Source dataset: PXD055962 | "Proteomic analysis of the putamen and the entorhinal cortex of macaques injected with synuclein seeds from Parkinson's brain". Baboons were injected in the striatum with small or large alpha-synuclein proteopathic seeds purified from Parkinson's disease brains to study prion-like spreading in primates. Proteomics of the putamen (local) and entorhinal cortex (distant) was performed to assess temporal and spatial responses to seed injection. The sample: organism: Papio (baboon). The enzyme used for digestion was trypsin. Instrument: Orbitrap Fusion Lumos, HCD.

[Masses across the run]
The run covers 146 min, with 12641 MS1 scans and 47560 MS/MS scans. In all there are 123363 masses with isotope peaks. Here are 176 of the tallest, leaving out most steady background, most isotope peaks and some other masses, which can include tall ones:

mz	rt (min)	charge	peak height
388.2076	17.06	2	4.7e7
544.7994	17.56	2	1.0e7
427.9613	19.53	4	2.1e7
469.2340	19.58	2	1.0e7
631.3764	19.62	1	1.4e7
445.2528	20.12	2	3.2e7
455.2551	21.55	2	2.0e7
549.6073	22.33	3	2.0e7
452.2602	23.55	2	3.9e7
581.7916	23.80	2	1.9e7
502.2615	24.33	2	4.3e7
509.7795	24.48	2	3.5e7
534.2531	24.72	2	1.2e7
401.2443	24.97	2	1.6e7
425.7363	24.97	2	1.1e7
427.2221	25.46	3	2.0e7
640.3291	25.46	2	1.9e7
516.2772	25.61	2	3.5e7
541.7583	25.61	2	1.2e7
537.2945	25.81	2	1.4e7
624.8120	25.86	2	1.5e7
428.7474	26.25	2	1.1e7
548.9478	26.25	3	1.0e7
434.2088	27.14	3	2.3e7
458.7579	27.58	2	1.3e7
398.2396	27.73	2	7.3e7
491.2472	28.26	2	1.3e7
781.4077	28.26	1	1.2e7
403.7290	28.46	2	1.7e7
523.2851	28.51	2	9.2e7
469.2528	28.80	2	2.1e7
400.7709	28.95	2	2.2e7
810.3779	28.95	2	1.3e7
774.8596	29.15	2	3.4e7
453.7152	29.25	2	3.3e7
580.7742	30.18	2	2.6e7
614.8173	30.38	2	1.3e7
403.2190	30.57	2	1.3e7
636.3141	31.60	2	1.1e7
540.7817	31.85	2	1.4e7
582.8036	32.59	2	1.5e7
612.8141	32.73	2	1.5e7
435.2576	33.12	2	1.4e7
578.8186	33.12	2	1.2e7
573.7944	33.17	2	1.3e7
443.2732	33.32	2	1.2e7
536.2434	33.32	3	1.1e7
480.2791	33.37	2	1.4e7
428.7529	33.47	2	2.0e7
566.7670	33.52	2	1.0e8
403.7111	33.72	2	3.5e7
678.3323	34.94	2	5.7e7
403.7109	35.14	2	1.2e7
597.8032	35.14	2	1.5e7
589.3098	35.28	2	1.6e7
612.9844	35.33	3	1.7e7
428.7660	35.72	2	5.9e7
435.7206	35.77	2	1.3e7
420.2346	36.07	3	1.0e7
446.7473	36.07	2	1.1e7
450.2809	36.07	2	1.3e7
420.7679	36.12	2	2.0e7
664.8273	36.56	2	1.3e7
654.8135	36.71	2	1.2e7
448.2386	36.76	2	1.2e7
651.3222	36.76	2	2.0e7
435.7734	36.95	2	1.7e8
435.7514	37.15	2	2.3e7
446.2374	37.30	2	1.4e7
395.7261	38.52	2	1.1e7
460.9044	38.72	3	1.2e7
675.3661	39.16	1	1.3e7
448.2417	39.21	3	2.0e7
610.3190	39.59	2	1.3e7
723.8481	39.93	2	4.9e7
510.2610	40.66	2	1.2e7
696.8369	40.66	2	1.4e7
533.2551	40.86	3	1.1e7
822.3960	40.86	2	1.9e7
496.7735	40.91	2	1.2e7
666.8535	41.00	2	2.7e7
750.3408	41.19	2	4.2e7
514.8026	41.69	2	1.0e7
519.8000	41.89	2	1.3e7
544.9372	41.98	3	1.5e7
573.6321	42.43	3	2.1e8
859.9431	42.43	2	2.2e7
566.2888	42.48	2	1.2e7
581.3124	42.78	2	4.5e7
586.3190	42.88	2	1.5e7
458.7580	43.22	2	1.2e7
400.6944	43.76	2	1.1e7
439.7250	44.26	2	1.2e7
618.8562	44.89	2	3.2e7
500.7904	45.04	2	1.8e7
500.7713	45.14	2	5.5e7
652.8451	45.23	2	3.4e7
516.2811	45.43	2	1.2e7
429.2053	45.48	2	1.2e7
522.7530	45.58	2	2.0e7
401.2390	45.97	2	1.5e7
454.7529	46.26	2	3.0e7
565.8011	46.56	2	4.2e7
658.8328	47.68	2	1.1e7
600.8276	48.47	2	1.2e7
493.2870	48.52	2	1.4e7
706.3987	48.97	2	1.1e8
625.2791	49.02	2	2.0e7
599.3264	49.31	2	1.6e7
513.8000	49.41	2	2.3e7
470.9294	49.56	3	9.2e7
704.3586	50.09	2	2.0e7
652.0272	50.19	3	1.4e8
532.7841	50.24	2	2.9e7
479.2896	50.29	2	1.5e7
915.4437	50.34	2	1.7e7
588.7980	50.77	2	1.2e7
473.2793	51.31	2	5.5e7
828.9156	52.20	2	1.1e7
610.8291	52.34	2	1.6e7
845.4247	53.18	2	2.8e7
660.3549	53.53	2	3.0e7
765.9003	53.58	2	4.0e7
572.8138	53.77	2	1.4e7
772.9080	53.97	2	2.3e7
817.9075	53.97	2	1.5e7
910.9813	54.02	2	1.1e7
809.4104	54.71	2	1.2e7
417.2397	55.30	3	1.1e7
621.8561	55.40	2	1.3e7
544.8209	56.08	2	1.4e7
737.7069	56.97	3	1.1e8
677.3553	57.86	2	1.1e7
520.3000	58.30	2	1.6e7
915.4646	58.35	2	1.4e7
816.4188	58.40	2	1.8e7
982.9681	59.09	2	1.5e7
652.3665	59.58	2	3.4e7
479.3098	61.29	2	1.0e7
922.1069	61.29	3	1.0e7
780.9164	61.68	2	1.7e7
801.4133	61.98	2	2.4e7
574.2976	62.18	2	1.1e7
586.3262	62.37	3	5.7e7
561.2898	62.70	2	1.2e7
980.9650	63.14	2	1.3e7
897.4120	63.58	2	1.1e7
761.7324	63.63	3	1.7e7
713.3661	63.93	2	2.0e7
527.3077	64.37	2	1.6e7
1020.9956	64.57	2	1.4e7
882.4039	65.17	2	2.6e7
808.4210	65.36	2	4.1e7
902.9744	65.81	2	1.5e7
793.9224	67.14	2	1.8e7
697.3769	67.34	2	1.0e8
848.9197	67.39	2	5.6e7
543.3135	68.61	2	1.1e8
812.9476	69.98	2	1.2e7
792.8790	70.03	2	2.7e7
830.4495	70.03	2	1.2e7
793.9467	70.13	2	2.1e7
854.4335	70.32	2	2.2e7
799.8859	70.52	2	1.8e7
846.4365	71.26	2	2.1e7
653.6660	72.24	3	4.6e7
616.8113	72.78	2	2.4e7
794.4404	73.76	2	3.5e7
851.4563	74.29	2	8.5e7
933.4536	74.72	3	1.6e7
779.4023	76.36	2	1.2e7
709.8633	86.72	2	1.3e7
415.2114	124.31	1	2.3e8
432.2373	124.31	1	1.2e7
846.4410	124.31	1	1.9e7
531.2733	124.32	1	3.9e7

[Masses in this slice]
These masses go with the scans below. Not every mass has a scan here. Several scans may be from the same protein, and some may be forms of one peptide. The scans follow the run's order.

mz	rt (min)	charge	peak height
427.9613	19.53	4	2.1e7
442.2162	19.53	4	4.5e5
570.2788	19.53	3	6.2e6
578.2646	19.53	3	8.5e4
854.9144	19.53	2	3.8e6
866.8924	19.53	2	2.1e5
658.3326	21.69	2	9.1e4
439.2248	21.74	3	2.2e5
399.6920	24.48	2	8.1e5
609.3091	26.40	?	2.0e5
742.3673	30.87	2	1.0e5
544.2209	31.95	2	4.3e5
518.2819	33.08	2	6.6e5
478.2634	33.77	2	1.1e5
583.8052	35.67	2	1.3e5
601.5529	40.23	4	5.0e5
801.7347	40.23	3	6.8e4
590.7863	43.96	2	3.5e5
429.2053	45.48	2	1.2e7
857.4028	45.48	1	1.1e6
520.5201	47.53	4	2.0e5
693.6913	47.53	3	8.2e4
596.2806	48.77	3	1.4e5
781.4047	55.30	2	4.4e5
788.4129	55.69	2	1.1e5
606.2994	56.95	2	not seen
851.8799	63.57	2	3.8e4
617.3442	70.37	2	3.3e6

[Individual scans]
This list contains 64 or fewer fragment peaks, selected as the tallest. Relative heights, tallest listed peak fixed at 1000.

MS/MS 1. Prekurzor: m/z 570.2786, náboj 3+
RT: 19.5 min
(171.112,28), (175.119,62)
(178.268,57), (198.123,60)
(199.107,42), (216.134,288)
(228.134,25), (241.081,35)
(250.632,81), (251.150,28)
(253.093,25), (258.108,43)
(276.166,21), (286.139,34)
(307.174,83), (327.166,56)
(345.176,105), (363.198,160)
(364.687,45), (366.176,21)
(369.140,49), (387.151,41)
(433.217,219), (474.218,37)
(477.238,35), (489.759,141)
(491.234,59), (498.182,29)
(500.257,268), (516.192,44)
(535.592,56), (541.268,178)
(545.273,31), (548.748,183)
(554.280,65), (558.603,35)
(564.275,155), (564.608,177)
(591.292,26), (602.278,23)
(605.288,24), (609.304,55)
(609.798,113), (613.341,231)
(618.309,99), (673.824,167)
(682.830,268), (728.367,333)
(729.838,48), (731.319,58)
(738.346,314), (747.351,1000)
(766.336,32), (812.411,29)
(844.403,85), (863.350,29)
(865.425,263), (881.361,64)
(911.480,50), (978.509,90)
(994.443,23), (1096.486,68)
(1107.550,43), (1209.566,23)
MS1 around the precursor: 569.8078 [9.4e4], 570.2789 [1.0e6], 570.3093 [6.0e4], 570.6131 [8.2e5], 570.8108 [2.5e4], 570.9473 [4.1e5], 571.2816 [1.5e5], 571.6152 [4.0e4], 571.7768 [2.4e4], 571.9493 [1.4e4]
Ranking:
* SKEEQELHDIHSTR - almost certain
Assignments: y1 at 175.119, b2-H2O at 198.123, b2-NH3 at 199.107, b2 at 216.134, y4²⁺ at 250.632, internal LH at 251.150, internal HD at 253.093, internal EQ at 258.108, y2 at 276.166, y5²⁺ at 307.174, b3-H2O at 327.166, b3 at 345.176, y3 at 363.198, y6²⁺ at 364.687, internal LHD at 366.176, internal EEQ-H2O at 369.140, internal EEQ at 387.151, y7²⁺ at 433.217, b4 at 474.218, y8²⁺ at 489.759, b8²⁺ at 491.234, y4 at 500.257, internal EEQE at 516.192, y13³⁺ at 541.268, y9-H2O²⁺ at 545.273, b9²⁺ at 548.748, y9²⁺ at 554.280, precursor-H2O³⁺ at 564.275, precursor-NH3³⁺ at 564.608, b5 at 602.278, b10²⁺ at 605.288, y10-H2O²⁺ at 609.304, y10-NH3²⁺ at 609.798, y5 at 613.341, y10²⁺ at 618.309, b11²⁺ at 673.824, y11²⁺ at 682.830, y6 at 728.367, b6 at 731.319, y12-H2O²⁺ at 738.346, y12²⁺ at 747.351, b7 at 844.403, y7 at 865.425, y8 at 978.509, b9 at 1096.486, y9 at 1107.550, b10 at 1209.566

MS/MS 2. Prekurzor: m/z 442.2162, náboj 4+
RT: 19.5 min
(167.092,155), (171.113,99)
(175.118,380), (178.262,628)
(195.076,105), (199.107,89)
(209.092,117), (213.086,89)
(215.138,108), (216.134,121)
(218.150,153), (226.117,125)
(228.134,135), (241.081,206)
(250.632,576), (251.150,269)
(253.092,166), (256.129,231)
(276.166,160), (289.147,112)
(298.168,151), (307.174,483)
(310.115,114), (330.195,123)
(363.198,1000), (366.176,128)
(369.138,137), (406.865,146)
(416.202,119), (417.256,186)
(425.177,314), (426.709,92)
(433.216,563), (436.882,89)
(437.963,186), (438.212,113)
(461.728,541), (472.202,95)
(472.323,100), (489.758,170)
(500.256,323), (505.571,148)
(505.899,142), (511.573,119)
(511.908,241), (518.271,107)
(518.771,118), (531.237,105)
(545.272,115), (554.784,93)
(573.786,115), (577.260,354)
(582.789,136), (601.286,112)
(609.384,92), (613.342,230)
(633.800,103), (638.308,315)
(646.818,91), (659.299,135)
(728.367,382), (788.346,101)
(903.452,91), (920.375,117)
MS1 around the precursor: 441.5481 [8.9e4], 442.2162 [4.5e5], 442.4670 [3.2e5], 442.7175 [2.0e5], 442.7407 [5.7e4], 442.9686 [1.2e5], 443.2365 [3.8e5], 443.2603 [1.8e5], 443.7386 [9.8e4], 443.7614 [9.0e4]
Ranking:
* SKEE(cam)QELHDIHSTR - less likely
* SKE(cam)EQELHDIHSTR - less likely
* SK(cam)EEQELHDIHSTR - less likely
* (cam)-SKEEQELHDIHSTR - less likely
The fragments leave the site open.
Assignments, taking the likeliest candidate: y1 at 175.118, b2-NH3 at 199.107, b2 at 216.134, y4²⁺ at 250.632, internal LH at 251.150, internal HD at 253.092, y2 at 276.166, y7³⁺ at 289.147, y5-H2O²⁺ at 298.168, y5²⁺ at 307.174, y3 at 363.198, internal LHD at 366.176, y7²⁺ at 433.216, precursor-NH3⁴⁺ at 437.963, precursor-NH3⁴⁺ 13C at 438.212, y8²⁺ at 489.758, y4 at 500.256, b4 at 531.237, y9-H2O²⁺ at 545.272, b9²⁺ at 577.260, y5 at 613.342, b10²⁺ at 633.800, b5 at 659.299, y6 at 728.367, b6 at 788.346

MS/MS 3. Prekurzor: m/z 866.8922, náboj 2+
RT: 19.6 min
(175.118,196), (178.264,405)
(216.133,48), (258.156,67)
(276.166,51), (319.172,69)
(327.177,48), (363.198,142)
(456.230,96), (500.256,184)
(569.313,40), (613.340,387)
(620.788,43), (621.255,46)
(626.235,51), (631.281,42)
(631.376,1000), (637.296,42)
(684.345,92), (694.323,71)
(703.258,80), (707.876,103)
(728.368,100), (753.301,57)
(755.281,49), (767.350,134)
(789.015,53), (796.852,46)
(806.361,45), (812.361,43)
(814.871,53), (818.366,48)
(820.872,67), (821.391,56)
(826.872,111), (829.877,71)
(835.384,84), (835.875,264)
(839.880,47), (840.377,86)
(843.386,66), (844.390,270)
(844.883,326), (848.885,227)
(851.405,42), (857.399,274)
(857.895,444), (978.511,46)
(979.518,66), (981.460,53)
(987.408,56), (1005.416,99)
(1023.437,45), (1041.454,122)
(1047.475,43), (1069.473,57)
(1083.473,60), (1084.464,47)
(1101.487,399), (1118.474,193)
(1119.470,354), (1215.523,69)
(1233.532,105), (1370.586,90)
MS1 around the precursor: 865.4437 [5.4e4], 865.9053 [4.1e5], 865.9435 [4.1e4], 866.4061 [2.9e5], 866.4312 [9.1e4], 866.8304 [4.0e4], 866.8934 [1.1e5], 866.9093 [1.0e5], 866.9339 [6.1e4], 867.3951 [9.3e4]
Relative to scan 1, this peptide measures about 23.96 Da heavier. Recurring here: scan 1's b2, y1, y2, y3, y4, y5, y6 and y8. Shifted by that mass: that scan's b5 to 626.235, b6 to 755.281, b10 to 1233.532.
Ranking:
* SKEEQELHDIHSTR with an aluminium ion in place of three protons (+23.958 Da) (unlocalised) - highly likely
Assignments: y1 at 175.118, b2 at 216.133, y2-H2O at 258.156, y2 at 276.166, y3 at 363.198, y4 at 500.256, y5 at 613.340, b5 at 626.235, y6 at 728.368, b6 at 755.281, y13-NH3²⁺ at 814.871, precursor-H2O²⁺ at 857.895, y8 at 978.511, b8-H2O at 987.408, b8 at 1005.416, b10-H2O at 1215.523, b10 at 1233.532, b11 at 1370.586

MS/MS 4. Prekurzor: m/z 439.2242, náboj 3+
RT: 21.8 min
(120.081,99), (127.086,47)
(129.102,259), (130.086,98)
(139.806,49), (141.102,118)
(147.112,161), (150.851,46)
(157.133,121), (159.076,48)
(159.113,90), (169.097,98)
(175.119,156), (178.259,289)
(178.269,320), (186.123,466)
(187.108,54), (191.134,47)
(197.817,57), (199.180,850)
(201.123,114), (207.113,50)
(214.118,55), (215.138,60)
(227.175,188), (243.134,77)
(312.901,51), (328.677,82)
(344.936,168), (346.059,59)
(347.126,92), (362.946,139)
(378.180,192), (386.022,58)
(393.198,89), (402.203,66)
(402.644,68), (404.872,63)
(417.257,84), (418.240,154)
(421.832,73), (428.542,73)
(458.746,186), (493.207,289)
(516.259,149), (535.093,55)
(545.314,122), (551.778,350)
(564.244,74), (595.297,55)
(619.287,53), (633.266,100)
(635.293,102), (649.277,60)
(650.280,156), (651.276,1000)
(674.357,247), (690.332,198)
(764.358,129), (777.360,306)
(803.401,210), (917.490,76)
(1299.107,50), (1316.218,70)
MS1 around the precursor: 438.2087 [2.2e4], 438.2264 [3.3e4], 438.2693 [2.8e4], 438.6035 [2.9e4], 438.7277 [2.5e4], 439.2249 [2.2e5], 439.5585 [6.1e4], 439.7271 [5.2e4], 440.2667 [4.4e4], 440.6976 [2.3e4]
Ranking:
* NVADLEEQNKR - almost certain
Assignments: y1 at 175.119, a2 at 186.123, b2 at 214.118, y5-H2O²⁺ at 328.677, y6-H2O²⁺ at 393.198, y6²⁺ at 402.203, y3 at 417.257, y7²⁺ at 458.746, y8²⁺ at 516.259, y4 at 545.314, y9²⁺ at 551.778, y5 at 674.357, y6 at 803.401

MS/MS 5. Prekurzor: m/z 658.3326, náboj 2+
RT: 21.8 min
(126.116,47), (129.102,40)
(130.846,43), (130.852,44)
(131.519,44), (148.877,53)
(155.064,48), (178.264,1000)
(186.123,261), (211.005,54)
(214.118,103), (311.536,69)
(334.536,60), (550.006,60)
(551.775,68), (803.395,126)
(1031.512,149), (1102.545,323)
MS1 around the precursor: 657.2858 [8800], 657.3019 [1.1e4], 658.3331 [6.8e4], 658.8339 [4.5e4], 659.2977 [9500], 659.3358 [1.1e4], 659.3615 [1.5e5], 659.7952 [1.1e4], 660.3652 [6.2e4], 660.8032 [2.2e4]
The same neutral mass as scan 4, in a different charge state and at about the same time. Recurring here: scan 4's b2, y6 and y9²⁺.
Ranking:
* NVADLEEQNKR - highly likely
Assignments: a2 at 186.123, b2 at 214.118, y9²⁺ at 551.775, y6 at 803.395, y8 at 1031.512, y9 at 1102.545

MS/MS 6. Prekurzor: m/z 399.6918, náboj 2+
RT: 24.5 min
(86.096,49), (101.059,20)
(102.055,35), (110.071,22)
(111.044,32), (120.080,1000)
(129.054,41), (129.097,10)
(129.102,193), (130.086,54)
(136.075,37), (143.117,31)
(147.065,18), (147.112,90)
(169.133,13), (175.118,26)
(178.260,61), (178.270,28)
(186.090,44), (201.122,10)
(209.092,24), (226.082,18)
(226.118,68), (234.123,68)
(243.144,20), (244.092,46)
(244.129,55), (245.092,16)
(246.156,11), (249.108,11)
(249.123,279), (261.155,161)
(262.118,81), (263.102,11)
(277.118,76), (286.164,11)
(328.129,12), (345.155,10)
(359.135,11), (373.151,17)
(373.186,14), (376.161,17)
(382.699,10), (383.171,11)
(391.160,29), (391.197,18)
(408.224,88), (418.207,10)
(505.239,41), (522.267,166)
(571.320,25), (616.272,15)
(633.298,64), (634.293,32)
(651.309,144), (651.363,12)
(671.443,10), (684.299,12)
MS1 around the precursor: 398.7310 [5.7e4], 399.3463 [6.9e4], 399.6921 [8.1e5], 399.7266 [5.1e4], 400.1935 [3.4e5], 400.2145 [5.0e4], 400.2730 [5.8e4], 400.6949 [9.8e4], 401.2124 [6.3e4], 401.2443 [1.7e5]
Ranking:
* FFINGSN - about even
Assignments: imm L/I at 86.096, imm F at 120.080, y3 at 277.118, y4-H2O at 373.151, y4 at 391.160, b3 at 408.224, b4-NH3 at 505.239, b4 at 522.267, y6-H2O at 633.298, y6-NH3 at 634.293, y6 at 651.309

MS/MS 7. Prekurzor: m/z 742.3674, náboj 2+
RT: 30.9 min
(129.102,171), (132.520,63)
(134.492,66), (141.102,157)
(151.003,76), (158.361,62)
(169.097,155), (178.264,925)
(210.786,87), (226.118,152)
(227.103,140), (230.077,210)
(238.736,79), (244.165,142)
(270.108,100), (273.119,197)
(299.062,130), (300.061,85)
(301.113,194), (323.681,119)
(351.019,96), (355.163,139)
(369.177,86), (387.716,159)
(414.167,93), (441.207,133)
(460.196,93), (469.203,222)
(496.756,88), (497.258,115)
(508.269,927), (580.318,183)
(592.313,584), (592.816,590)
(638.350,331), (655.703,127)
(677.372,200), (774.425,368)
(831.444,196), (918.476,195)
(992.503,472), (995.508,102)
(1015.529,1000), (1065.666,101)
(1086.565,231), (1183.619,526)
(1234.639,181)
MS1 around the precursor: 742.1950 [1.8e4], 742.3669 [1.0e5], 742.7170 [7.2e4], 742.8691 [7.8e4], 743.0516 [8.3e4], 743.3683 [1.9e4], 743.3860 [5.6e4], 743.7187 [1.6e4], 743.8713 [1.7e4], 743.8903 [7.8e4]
Ranking:
* GDGAPAPSGPPPPGPGR - almost certain
Assignments: internal AP-CO at 141.102, internal AP at 169.097, internal GAP at 226.118, b3 at 230.077, a4 at 273.119, b4 at 301.113, y8²⁺ at 387.716, a6 at 441.207, b6 at 469.203, y11²⁺ at 508.269, y6 at 580.318, y13²⁺ at 592.313, y13²⁺ 13C at 592.816, y7 at 677.372, y8 at 774.425, y9 at 831.444, y10 at 918.476, y11 at 1015.529, y12 at 1086.565, y13 at 1183.619
Probably co-isolated: TKPQQPVSEPAAPEQPAPEPK (3+), giving y2 at 244.165, y6 at 638.350, y9 at 992.503, b9 at 995.508, b12 at 1234.639

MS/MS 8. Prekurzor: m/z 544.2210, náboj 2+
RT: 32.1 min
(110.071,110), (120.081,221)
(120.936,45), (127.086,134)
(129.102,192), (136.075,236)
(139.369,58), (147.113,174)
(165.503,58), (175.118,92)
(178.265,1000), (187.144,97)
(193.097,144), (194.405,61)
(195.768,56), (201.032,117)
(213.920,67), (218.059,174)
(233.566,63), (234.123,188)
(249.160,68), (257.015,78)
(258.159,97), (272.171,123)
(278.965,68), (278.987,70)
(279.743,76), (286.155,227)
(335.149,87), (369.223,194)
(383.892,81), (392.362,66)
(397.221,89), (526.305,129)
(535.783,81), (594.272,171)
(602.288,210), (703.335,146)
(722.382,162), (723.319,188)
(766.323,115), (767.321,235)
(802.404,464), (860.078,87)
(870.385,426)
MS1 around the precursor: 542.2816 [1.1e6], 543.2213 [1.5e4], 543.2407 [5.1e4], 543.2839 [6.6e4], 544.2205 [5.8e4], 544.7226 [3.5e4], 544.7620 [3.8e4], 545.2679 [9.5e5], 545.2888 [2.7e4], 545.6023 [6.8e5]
Ranking:
* GC(cam)FEC(pam)C(cam)IK - more likely than not
Assignments: imm F at 120.081, y1-H2O at 129.102, y1 at 147.113, b2 at 218.059, y4 at 594.272, y5 at 723.319, y6 at 870.385

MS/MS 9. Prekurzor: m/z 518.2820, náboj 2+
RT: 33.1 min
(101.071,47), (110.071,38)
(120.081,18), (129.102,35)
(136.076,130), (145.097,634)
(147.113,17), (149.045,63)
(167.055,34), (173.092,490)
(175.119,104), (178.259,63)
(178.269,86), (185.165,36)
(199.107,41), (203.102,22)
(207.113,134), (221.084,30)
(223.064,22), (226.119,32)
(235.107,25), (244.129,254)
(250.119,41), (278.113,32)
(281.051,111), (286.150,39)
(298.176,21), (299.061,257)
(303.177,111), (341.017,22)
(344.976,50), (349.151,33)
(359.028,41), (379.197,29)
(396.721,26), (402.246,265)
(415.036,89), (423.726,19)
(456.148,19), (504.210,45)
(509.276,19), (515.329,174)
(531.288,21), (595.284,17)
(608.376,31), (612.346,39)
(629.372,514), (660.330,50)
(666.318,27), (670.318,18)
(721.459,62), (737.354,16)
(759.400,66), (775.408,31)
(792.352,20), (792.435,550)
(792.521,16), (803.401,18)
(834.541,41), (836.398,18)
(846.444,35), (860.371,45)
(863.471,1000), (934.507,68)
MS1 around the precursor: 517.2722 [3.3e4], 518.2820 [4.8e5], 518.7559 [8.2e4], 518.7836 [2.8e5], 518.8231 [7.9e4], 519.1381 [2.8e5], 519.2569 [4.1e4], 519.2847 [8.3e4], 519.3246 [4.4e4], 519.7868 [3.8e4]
Ranking:
* TAAYNLVQR - almost certain
Assignments: imm Q at 101.071, imm Y at 136.076, a2 at 145.097, b2 at 173.092, y1 at 175.119, internal AY-CO at 207.113, b3-H2O at 226.119, internal AY at 235.107, b3 at 244.129, internal YN-CO at 250.119, internal YN at 278.113, y2-NH3 at 286.150, y2 at 303.177, internal AYN at 349.151, y6²⁺ at 396.721, y3 at 402.246, y7-NH3²⁺ at 423.726, b5-NH3 at 504.210, precursor-H2O²⁺ at 509.276, y4 at 515.329, y5-NH3 at 612.346, y5 at 629.372, y6-NH3 at 775.408, y6 at 792.435, y7-NH3 at 846.444, y7 at 863.471, y8 at 934.507

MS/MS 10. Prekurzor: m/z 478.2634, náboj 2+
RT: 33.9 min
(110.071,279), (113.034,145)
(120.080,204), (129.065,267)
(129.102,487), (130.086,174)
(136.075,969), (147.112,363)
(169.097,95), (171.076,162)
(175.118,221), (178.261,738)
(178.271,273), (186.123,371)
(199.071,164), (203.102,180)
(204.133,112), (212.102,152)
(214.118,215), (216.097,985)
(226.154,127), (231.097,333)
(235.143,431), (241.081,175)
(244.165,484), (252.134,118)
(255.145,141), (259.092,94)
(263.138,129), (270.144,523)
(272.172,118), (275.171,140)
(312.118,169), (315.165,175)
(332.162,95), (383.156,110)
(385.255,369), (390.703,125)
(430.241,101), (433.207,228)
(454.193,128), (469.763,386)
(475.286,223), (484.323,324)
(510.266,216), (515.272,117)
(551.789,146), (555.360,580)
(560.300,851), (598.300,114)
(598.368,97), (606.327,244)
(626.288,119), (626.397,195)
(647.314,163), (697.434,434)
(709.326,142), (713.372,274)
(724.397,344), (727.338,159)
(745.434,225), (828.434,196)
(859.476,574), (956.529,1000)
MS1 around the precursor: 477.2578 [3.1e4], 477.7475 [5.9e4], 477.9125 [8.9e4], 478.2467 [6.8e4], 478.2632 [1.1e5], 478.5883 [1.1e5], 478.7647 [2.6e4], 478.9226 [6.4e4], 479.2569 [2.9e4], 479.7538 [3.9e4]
Ranking:
* EEAAAVLPR - almost certain
Assignments: y1 at 175.118, a2 at 231.097, b2-H2O at 241.081, y2-NH3 at 255.145, b2 at 259.092, y2 at 272.172, b3-H2O at 312.118, b4-H2O at 383.156, y3 at 385.255, b5-H2O at 454.193, y4 at 484.323, y5 at 555.360, y6 at 626.397, y7 at 697.434
Probably co-isolated: TNVYPNFRPTPK (3+), giving y1 at 147.112, b2 at 216.097, y2 at 244.165, b3 at 315.165, y5 at 598.368, y6 at 745.434, y7 at 859.476, y8 at 956.529

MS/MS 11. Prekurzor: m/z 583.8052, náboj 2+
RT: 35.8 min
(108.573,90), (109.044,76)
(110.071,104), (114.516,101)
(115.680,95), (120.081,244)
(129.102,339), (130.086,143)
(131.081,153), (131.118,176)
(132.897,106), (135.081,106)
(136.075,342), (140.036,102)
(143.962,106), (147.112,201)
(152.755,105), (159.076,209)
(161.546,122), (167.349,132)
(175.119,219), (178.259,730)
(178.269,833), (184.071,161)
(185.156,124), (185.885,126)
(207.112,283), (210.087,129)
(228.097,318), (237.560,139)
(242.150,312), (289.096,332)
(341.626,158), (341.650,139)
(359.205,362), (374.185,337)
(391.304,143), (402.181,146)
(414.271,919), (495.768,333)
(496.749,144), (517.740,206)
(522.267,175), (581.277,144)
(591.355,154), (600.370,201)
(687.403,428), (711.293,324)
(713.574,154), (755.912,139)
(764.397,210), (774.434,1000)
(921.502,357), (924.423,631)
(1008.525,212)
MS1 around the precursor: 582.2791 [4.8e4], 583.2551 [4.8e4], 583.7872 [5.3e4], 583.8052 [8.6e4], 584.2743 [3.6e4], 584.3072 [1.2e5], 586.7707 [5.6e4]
Ranking:
* ASSFSSSVPAVK - almost certain
Assignments: imm F at 120.081, y1-H2O at 129.102, y1-NH3 at 130.086, a2 at 131.081, y1 at 147.112, b2 at 159.076, b3-H2O at 228.097, y4 at 414.271, y10-H2O²⁺ at 495.768, y6 at 600.370, y7 at 687.403, y8 at 774.434, y9 at 921.502, y10 at 1008.525

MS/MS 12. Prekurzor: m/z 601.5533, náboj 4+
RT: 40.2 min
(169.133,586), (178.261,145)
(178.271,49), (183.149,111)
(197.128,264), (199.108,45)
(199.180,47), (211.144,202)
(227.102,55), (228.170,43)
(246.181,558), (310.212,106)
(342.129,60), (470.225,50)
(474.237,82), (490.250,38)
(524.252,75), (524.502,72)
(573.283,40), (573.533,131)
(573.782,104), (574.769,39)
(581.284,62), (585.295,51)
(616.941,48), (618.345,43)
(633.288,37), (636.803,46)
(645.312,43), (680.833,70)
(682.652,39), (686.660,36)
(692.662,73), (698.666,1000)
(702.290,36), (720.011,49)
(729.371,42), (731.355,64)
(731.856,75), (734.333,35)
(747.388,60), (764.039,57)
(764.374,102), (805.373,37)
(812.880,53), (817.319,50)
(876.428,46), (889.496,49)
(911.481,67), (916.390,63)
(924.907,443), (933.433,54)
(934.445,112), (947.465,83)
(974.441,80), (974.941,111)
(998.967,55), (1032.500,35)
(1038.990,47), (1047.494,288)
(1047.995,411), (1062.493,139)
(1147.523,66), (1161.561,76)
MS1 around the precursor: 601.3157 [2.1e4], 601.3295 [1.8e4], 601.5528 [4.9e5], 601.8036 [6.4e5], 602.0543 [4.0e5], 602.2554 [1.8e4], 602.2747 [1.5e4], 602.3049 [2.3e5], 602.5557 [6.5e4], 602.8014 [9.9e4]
Ranking:
* IPVPEDKYTAQVDAEEKEDVK - almost certain
Assignments: internal PV-CO at 169.133, a2 at 183.149, internal PV at 197.128, internal PE-CO at 199.108, b2 at 211.144, internal PE at 227.102, y2-H2O at 228.170, y2 at 246.181, b3 at 310.212, internal PED at 342.129, internal PEDK at 470.225, y8²⁺ at 474.237, y4 at 490.250, y18⁴⁺ at 524.252, y18⁴⁺ 13C at 524.502, y20⁴⁺ at 573.283, y10²⁺ at 581.284, y5 at 618.345, internal PEDKY at 633.288, y11-NH3²⁺ at 636.803, y11²⁺ at 645.312, y12²⁺ at 680.833, y18³⁺ at 698.666, b19³⁺ at 720.011, y6-H2O at 729.371, y13²⁺ at 731.355, y13²⁺ 13C at 731.856, internal PEDKYT at 734.333, y6 at 747.388, y20³⁺ at 764.039, y20³⁺ 13C at 764.374, y14²⁺ at 812.880, y7 at 876.428, y16²⁺ at 934.445, y8 at 947.465, y17²⁺ at 998.967, y18-NH3²⁺ at 1038.990, y18²⁺ at 1047.494, y18²⁺ 13C at 1047.995, y9 at 1062.493, y10 at 1161.561

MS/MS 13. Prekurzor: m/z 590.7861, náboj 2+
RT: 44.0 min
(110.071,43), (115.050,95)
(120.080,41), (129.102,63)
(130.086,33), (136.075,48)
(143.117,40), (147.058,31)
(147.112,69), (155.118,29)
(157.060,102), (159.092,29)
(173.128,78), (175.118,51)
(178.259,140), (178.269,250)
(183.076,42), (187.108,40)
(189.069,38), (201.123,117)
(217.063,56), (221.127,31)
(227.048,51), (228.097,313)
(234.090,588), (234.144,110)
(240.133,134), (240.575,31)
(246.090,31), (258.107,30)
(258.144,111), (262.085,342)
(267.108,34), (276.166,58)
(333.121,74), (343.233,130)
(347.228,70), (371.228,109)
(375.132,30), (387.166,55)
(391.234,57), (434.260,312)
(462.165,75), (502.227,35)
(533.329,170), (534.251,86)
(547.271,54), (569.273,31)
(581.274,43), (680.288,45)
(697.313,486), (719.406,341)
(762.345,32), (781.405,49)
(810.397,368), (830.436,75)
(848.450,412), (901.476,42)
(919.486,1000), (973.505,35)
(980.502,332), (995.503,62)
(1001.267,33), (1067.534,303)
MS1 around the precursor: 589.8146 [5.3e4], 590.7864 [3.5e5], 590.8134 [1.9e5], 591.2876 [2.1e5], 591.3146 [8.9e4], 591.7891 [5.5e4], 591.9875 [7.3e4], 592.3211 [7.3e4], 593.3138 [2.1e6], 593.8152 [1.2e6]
Ranking:
* SC(pam)AEWVSLSK - highly likely
Assignments: y1-H2O at 129.102, y1-NH3 at 130.086, y1 at 147.112, imm W at 159.092, internal SL-CO at 173.128, internal VS at 187.108, internal SL at 201.123, a2 at 234.090, y2 at 234.144, internal C(pam)A at 246.090, b2 at 262.085, b3 at 333.121, y3 at 347.228, internal C(pam)AE at 375.132, internal AEW at 387.166, y4 at 434.260, b4 at 462.165, internal EWVS at 502.227, y5 at 533.329, y9²⁺ at 547.271, y6 at 719.406, y7-H2O at 830.436, y7 at 848.450, y8-H2O at 901.476, y8 at 919.486

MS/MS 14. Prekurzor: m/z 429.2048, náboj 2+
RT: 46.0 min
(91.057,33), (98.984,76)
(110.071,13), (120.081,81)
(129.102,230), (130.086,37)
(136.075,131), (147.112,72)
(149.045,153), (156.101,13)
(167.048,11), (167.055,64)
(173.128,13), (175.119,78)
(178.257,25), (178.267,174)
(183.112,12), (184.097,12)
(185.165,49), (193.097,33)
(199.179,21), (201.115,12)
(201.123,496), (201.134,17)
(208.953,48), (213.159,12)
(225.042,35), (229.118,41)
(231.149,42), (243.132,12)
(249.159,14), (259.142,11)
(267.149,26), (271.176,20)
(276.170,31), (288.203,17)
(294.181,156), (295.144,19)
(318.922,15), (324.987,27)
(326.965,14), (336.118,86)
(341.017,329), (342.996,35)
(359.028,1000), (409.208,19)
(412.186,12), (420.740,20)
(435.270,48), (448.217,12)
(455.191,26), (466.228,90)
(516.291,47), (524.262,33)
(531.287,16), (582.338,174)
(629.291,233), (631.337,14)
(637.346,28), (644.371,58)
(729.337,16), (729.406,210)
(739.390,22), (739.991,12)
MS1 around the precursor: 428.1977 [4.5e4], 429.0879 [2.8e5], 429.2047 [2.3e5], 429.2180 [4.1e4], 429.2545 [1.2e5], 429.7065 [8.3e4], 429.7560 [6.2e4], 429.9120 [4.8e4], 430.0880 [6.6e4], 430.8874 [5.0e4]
Ranking:
* DLYGDFK - almost certain
Assignments: imm F at 120.081, y1-H2O at 129.102, y1-NH3 at 130.086, imm Y at 136.075, y1 at 147.112, a2 at 201.123, b2 at 229.118, y2-H2O at 276.170, y2 at 294.181, internal YGD at 336.118, y3 at 409.208, y4-H2O at 448.217, y4 at 466.228, y5 at 629.291

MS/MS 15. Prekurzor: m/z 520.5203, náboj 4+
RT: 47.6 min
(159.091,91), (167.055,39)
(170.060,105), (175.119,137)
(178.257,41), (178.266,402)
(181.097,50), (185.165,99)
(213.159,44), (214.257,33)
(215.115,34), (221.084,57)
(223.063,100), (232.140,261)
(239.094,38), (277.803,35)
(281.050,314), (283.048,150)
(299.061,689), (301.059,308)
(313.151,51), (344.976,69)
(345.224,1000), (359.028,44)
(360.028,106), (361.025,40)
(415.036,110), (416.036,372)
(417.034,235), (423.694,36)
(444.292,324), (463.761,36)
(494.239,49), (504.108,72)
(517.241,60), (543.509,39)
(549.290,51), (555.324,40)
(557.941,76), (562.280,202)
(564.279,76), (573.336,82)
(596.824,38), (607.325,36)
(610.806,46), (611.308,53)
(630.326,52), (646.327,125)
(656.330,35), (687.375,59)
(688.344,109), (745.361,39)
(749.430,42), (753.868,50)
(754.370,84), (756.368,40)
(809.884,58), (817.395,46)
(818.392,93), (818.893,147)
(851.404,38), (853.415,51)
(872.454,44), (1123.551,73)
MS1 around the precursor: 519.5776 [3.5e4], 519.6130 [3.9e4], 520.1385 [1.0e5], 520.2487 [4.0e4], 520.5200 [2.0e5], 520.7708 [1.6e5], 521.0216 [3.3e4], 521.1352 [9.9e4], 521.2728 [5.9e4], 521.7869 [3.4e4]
Ranking:
* SDKWIEIHNPATNEVIGR - almost certain
Assignments: imm W at 159.091, y1 at 175.119, internal VI-CO at 185.165, internal VI at 213.159, y2-NH3 at 215.115, y2 at 232.140, b3-H2O at 313.151, y3 at 345.224, y4 at 444.292, internal EIHN at 494.239, b4 at 517.241, y5-H2O at 555.324, b9²⁺ at 562.280, y5 at 573.336, b10²⁺ at 610.806, b10²⁺ 13C at 611.308, b5 at 630.326, b11²⁺ at 646.327, y6 at 687.375, b13-NH3²⁺ at 745.361, b13²⁺ at 753.868, b13²⁺ 13C at 754.370, b14-NH3²⁺ at 809.884, b14²⁺ at 818.392, b14²⁺ 13C at 818.893, b7 at 872.454, b9 at 1123.551

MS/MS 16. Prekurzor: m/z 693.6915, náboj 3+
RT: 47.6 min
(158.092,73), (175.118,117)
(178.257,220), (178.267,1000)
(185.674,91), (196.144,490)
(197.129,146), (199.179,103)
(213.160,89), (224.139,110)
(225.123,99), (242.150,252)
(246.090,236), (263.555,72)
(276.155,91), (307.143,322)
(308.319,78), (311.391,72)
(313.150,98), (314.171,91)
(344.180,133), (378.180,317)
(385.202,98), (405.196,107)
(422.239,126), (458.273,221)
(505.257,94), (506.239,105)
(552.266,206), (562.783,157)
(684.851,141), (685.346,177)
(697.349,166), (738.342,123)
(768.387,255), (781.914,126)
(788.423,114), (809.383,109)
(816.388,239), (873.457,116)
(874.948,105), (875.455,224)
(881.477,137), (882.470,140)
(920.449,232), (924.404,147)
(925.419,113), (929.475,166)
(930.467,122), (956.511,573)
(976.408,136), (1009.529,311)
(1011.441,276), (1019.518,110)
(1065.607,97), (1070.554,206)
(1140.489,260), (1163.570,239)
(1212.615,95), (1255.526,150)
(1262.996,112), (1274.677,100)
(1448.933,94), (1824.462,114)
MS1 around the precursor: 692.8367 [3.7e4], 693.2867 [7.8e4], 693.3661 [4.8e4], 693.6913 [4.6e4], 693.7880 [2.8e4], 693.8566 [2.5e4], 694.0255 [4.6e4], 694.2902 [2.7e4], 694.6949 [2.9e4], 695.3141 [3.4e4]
Ranking:
* SDKWIEIHNPATNEVIGR - highly likely
Assignments: y1-NH3 at 158.092, y1 at 175.118, b3-H2O at 313.150, b8²⁺ at 505.257, y14²⁺ at 781.914, y7 at 788.423, b14-H2O²⁺ at 809.383, y15²⁺ at 874.948, y9 at 956.511, y10 at 1070.554

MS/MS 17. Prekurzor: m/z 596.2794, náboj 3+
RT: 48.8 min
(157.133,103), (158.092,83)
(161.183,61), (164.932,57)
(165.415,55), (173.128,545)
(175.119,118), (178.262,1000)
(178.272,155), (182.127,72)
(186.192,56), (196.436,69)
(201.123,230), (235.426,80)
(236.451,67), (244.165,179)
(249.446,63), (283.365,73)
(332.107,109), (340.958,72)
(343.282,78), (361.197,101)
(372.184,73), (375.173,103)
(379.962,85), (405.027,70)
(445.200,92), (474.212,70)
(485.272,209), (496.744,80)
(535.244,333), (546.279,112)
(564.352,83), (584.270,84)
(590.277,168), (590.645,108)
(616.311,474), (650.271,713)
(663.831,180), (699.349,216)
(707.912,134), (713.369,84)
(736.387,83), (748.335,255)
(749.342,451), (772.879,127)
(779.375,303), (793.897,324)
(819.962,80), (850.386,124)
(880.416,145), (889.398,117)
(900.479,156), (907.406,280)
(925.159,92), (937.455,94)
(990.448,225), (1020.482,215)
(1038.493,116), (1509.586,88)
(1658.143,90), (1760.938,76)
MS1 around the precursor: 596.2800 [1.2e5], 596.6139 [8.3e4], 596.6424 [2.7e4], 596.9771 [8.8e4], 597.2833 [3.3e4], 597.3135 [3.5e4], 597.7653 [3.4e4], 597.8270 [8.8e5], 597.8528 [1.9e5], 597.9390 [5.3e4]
Ranking:
* KGADIMYTGTVDC(pam)WR - highly likely
Assignments: y1-NH3 at 158.092, internal TV-CO at 173.128, y1 at 175.119, internal TV at 201.123, y2 at 361.197, b4 at 372.184, y5²⁺ at 375.173, y7-H2O²⁺ at 445.200, b5 at 485.272, y3 at 535.244, precursor-H2O³⁺ at 590.277, b6 at 616.311, y4 at 650.271, y5 at 749.342, b7 at 779.375, y6 at 850.386, b8 at 880.416, y7-H2O at 889.398, y7 at 907.406, y8-H2O at 990.448, b10-H2O at 1020.482, b10 at 1038.493

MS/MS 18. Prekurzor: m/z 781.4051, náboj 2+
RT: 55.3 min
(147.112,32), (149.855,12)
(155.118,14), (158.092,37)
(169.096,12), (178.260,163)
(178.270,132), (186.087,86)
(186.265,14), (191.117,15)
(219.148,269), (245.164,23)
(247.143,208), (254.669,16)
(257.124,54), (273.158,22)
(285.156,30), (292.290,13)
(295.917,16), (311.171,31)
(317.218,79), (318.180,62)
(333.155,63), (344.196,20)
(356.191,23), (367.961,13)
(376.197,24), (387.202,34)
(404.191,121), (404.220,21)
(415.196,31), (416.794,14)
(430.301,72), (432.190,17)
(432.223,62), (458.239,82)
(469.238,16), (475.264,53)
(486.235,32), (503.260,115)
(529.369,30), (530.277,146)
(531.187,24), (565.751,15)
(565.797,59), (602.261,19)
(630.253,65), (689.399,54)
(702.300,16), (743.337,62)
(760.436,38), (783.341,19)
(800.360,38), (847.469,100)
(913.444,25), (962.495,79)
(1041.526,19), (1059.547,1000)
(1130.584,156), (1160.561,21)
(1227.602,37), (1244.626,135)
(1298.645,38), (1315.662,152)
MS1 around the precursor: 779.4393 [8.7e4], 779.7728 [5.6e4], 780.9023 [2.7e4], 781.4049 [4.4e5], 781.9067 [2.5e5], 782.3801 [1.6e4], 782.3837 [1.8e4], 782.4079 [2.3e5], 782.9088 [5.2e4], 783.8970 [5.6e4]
Ranking:
* VFANAPDSAC(cam)VIGLK - almost certain
Assignments: y1 at 147.112, internal AN-CO at 158.092, internal AP at 169.096, internal AN at 186.087, a2 at 219.148, b2 at 247.143, internal ANA at 257.124, y3 at 317.218, b3 at 318.180, internal FAN at 333.155, internal FANA at 404.191, b4-NH3 at 415.196, y4 at 430.301, b4 at 432.223, a5 at 475.264, b5-NH3 at 486.235, b5 at 503.260, y5 at 529.369, y10²⁺ at 530.277, internal PDSAC(cam) at 531.187, y11²⁺ at 565.797, internal PDSAC(cam)V at 630.253, y6 at 689.399, y7 at 760.436, y8 at 847.469, y9 at 962.495, y10 at 1059.547, y11 at 1130.584, y12 at 1244.626, y13-NH3 at 1298.645, y13 at 1315.662

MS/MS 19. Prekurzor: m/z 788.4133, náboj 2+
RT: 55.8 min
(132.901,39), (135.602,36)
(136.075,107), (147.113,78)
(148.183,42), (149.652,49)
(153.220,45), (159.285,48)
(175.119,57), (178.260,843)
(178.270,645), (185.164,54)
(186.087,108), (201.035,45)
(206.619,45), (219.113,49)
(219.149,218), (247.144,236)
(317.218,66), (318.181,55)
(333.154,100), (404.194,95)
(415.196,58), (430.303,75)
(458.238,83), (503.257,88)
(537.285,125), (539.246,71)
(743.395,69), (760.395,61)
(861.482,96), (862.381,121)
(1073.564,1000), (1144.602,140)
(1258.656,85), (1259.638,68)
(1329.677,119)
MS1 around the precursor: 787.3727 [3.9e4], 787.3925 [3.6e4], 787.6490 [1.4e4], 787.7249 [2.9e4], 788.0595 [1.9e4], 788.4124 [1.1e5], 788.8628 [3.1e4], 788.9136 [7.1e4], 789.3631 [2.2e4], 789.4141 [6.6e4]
Relative to scan 18, the neutral mass is about 14.02 Da heavier. Recurring here: scan 18's b2, b3, b5, y1, y3 and y4. Shifted by that mass, divided by the ion's charge: that scan's y8 to 861.482, y10 to 1073.564, y10²⁺ to 537.285, y11 to 1144.602, y13 to 1329.677.
Ranking:
* VFANAPDSAC(pam)VIGLK - more likely than not
Assignments: y1 at 147.113, internal AN at 186.087, internal FA at 219.113, a2 at 219.149, b2 at 247.144, y3 at 317.218, b3 at 318.181, internal FAN at 333.154, internal FANA at 404.194, b4-NH3 at 415.196, y4 at 430.303, b5 at 503.257, y10²⁺ at 537.285, y8 at 861.482, y10 at 1073.564, y11 at 1144.602, y13 at 1329.677

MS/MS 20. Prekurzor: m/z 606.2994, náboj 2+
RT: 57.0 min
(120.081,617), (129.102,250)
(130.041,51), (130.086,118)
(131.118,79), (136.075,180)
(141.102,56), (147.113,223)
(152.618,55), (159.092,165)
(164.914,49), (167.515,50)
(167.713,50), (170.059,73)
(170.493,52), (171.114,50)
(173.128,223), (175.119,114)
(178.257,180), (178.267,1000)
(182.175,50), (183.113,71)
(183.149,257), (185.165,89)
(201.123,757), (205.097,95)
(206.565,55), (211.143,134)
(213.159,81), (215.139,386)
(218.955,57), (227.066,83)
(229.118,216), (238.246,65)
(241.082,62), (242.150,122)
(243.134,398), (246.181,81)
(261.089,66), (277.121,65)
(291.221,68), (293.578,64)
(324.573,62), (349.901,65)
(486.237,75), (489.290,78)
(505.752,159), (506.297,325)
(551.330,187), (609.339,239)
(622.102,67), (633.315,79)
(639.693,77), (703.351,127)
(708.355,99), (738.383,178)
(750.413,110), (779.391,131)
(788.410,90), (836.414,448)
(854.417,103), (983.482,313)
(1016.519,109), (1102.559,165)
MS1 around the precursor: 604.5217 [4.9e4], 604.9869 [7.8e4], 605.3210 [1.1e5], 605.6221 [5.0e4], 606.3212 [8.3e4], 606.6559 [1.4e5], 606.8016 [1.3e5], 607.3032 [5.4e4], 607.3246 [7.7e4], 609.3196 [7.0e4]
Ranking:
* DIFGASDPYVK - almost certain
Assignments: imm F at 120.081, y1-H2O at 129.102, y1-NH3 at 130.086, imm Y at 136.075, y1 at 147.113, a2 at 201.123, b2 at 229.118, y2 at 246.181, b5-H2O at 486.237, y4 at 506.297, y6 at 708.355, y7 at 779.391, y8 at 836.414, y9 at 983.482

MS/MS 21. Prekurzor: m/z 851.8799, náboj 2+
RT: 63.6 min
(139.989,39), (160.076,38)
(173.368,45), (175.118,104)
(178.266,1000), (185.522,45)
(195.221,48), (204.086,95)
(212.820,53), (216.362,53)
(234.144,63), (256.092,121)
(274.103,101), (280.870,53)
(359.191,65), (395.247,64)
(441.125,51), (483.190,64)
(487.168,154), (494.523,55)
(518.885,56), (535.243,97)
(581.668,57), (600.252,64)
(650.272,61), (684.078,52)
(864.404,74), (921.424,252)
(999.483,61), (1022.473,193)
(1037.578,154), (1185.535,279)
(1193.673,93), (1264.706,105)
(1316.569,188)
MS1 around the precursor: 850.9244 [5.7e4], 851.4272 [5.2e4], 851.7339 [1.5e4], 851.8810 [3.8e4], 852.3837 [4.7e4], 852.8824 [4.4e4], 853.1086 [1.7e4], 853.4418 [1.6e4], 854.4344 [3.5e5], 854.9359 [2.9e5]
Ranking:
* GTDIMYTGTLDC(pam)WR - more likely than not
Assignments: y1 at 175.118, b3-H2O at 256.092, b3 at 274.103, y3 at 535.243, y4 at 650.272, y6 at 864.404, y7 at 921.424, y8 at 1022.473, y9 at 1185.535, y10 at 1316.569

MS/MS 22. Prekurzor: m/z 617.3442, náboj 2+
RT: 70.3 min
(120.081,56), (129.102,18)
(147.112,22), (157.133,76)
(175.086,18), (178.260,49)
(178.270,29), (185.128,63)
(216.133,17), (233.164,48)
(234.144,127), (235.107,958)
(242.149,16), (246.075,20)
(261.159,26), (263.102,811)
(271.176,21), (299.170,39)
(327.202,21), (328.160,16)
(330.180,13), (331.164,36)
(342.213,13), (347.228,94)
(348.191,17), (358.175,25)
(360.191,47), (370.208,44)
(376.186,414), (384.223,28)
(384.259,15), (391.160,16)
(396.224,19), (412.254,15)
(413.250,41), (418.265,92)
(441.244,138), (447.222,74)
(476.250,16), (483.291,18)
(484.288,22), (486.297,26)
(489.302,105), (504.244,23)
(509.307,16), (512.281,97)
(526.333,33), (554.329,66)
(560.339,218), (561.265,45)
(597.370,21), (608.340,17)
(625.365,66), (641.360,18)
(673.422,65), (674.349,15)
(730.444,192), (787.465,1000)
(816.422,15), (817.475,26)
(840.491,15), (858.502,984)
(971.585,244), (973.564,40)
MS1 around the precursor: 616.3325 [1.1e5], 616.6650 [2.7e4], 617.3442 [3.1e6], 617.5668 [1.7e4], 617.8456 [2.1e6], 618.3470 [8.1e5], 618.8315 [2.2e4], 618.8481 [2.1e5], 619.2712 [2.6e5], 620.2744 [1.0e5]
Ranking: none found

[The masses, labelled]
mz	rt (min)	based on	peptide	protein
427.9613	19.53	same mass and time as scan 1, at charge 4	SKEEQELHDIHSTR	GPM6A
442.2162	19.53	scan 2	SKEE(cam)QELHDIHSTR (only a guess)	GPM6A, if the peptide is right
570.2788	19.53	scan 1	SKEEQELHDIHSTR	GPM6A
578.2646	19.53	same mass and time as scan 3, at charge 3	SKEEQELHDIHSTR, carrying an aluminium ion in place of three protons (+23.958 Da) at an undetermined site	GPM6A
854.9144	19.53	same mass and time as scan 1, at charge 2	SKEEQELHDIHSTR	GPM6A
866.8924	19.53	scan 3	SKEEQELHDIHSTR and an aluminium ion in place of three protons (+23.958 Da), position not fixed by the fragments	GPM6A
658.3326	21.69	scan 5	NVADLEEQNKR	MTCL3
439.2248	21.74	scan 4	NVADLEEQNKR	MTCL3
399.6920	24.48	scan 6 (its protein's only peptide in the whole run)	FFINGSN (uncertain)	BACE1, if the peptide is right (rests on one peptide)
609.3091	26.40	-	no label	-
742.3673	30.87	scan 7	GDGAPAPSGPPPPGPGR	REEP1
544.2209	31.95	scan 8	GC(cam)FEC(pam)C(cam)IK (uncertain)	GPM6A, if the peptide is right
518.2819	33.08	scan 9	TAAYNLVQR	PFKL
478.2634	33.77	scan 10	EEAAAVLPR	PTPRN
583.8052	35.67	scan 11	ASSFSSSVPAVK	ALDH6A1
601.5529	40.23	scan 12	IPVPEDKYTAQVDAEEKEDVK	ATP synthase peripheral stalk subunit d, mitochondrial (A0A096NEG4)
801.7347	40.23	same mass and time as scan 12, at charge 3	IPVPEDKYTAQVDAEEKEDVK	ATP synthase peripheral stalk subunit d, mitochondrial (A0A096NEG4)
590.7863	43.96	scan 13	SC(pam)AEWVSLSK	ATP synthase peripheral stalk subunit d, mitochondrial (A0A096NEG4)
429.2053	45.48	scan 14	DLYGDFK	GPM6A
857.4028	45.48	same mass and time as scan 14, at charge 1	DLYGDFK	GPM6A
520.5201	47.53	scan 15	SDKWIEIHNPATNEVIGR	ALDH6A1
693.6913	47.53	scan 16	SDKWIEIHNPATNEVIGR	ALDH6A1
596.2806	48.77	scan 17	KGADIMYTGTVDC(pam)WR	a variant or close relative of ADP/ATP translocase (A0A096MZH6)
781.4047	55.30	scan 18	VFANAPDSAC(cam)VIGLK	PFKL
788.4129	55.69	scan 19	VFANAPDSAC(pam)VIGLK (uncertain)	PFKL, if the peptide is right
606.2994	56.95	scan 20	DIFGASDPYVK	NEDD4L
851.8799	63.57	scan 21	GTDIMYTGTLDC(pam)WR (uncertain)	ADP/ATP translocase (A0A096MZH6), if the peptide is right
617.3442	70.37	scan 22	no label	-

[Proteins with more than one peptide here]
- Scans 1, 3 and 14: 2 peptides of Neuronal membrane glycoprotein M6-a (GPM6A, A0A8I5MVU4, Papio anubis). These scans cover residues 112-118 and 256-269 of its 278 residues. Scans 2 and 8 may belong here too.
- Scans 9 and 18: 2 peptides of ATP-dependent 6-phosphofructokinase (PFKL, A0A096NIG0, Papio anubis). These scans cover residues 100-108 and 699-713 of its 780 residues. Scan 19 may belong here too.
- Scans 11, 15 and 16: 2 peptides of Methylmalonate-semialdehyde/malonate-semialdehyde dehydrogenase [acylating], mitochondrial (ALDH6A1, A0A096N5G8, Papio anubis). These scans cover residues 32-43 and 55-72 of its 537 residues.
- Scans 12 and 13: 2 peptides of ATP synthase peripheral stalk subunit d, mitochondrial (A0A096NEG4, Papio anubis). These scans cover residues 79-109 of its 161 residues.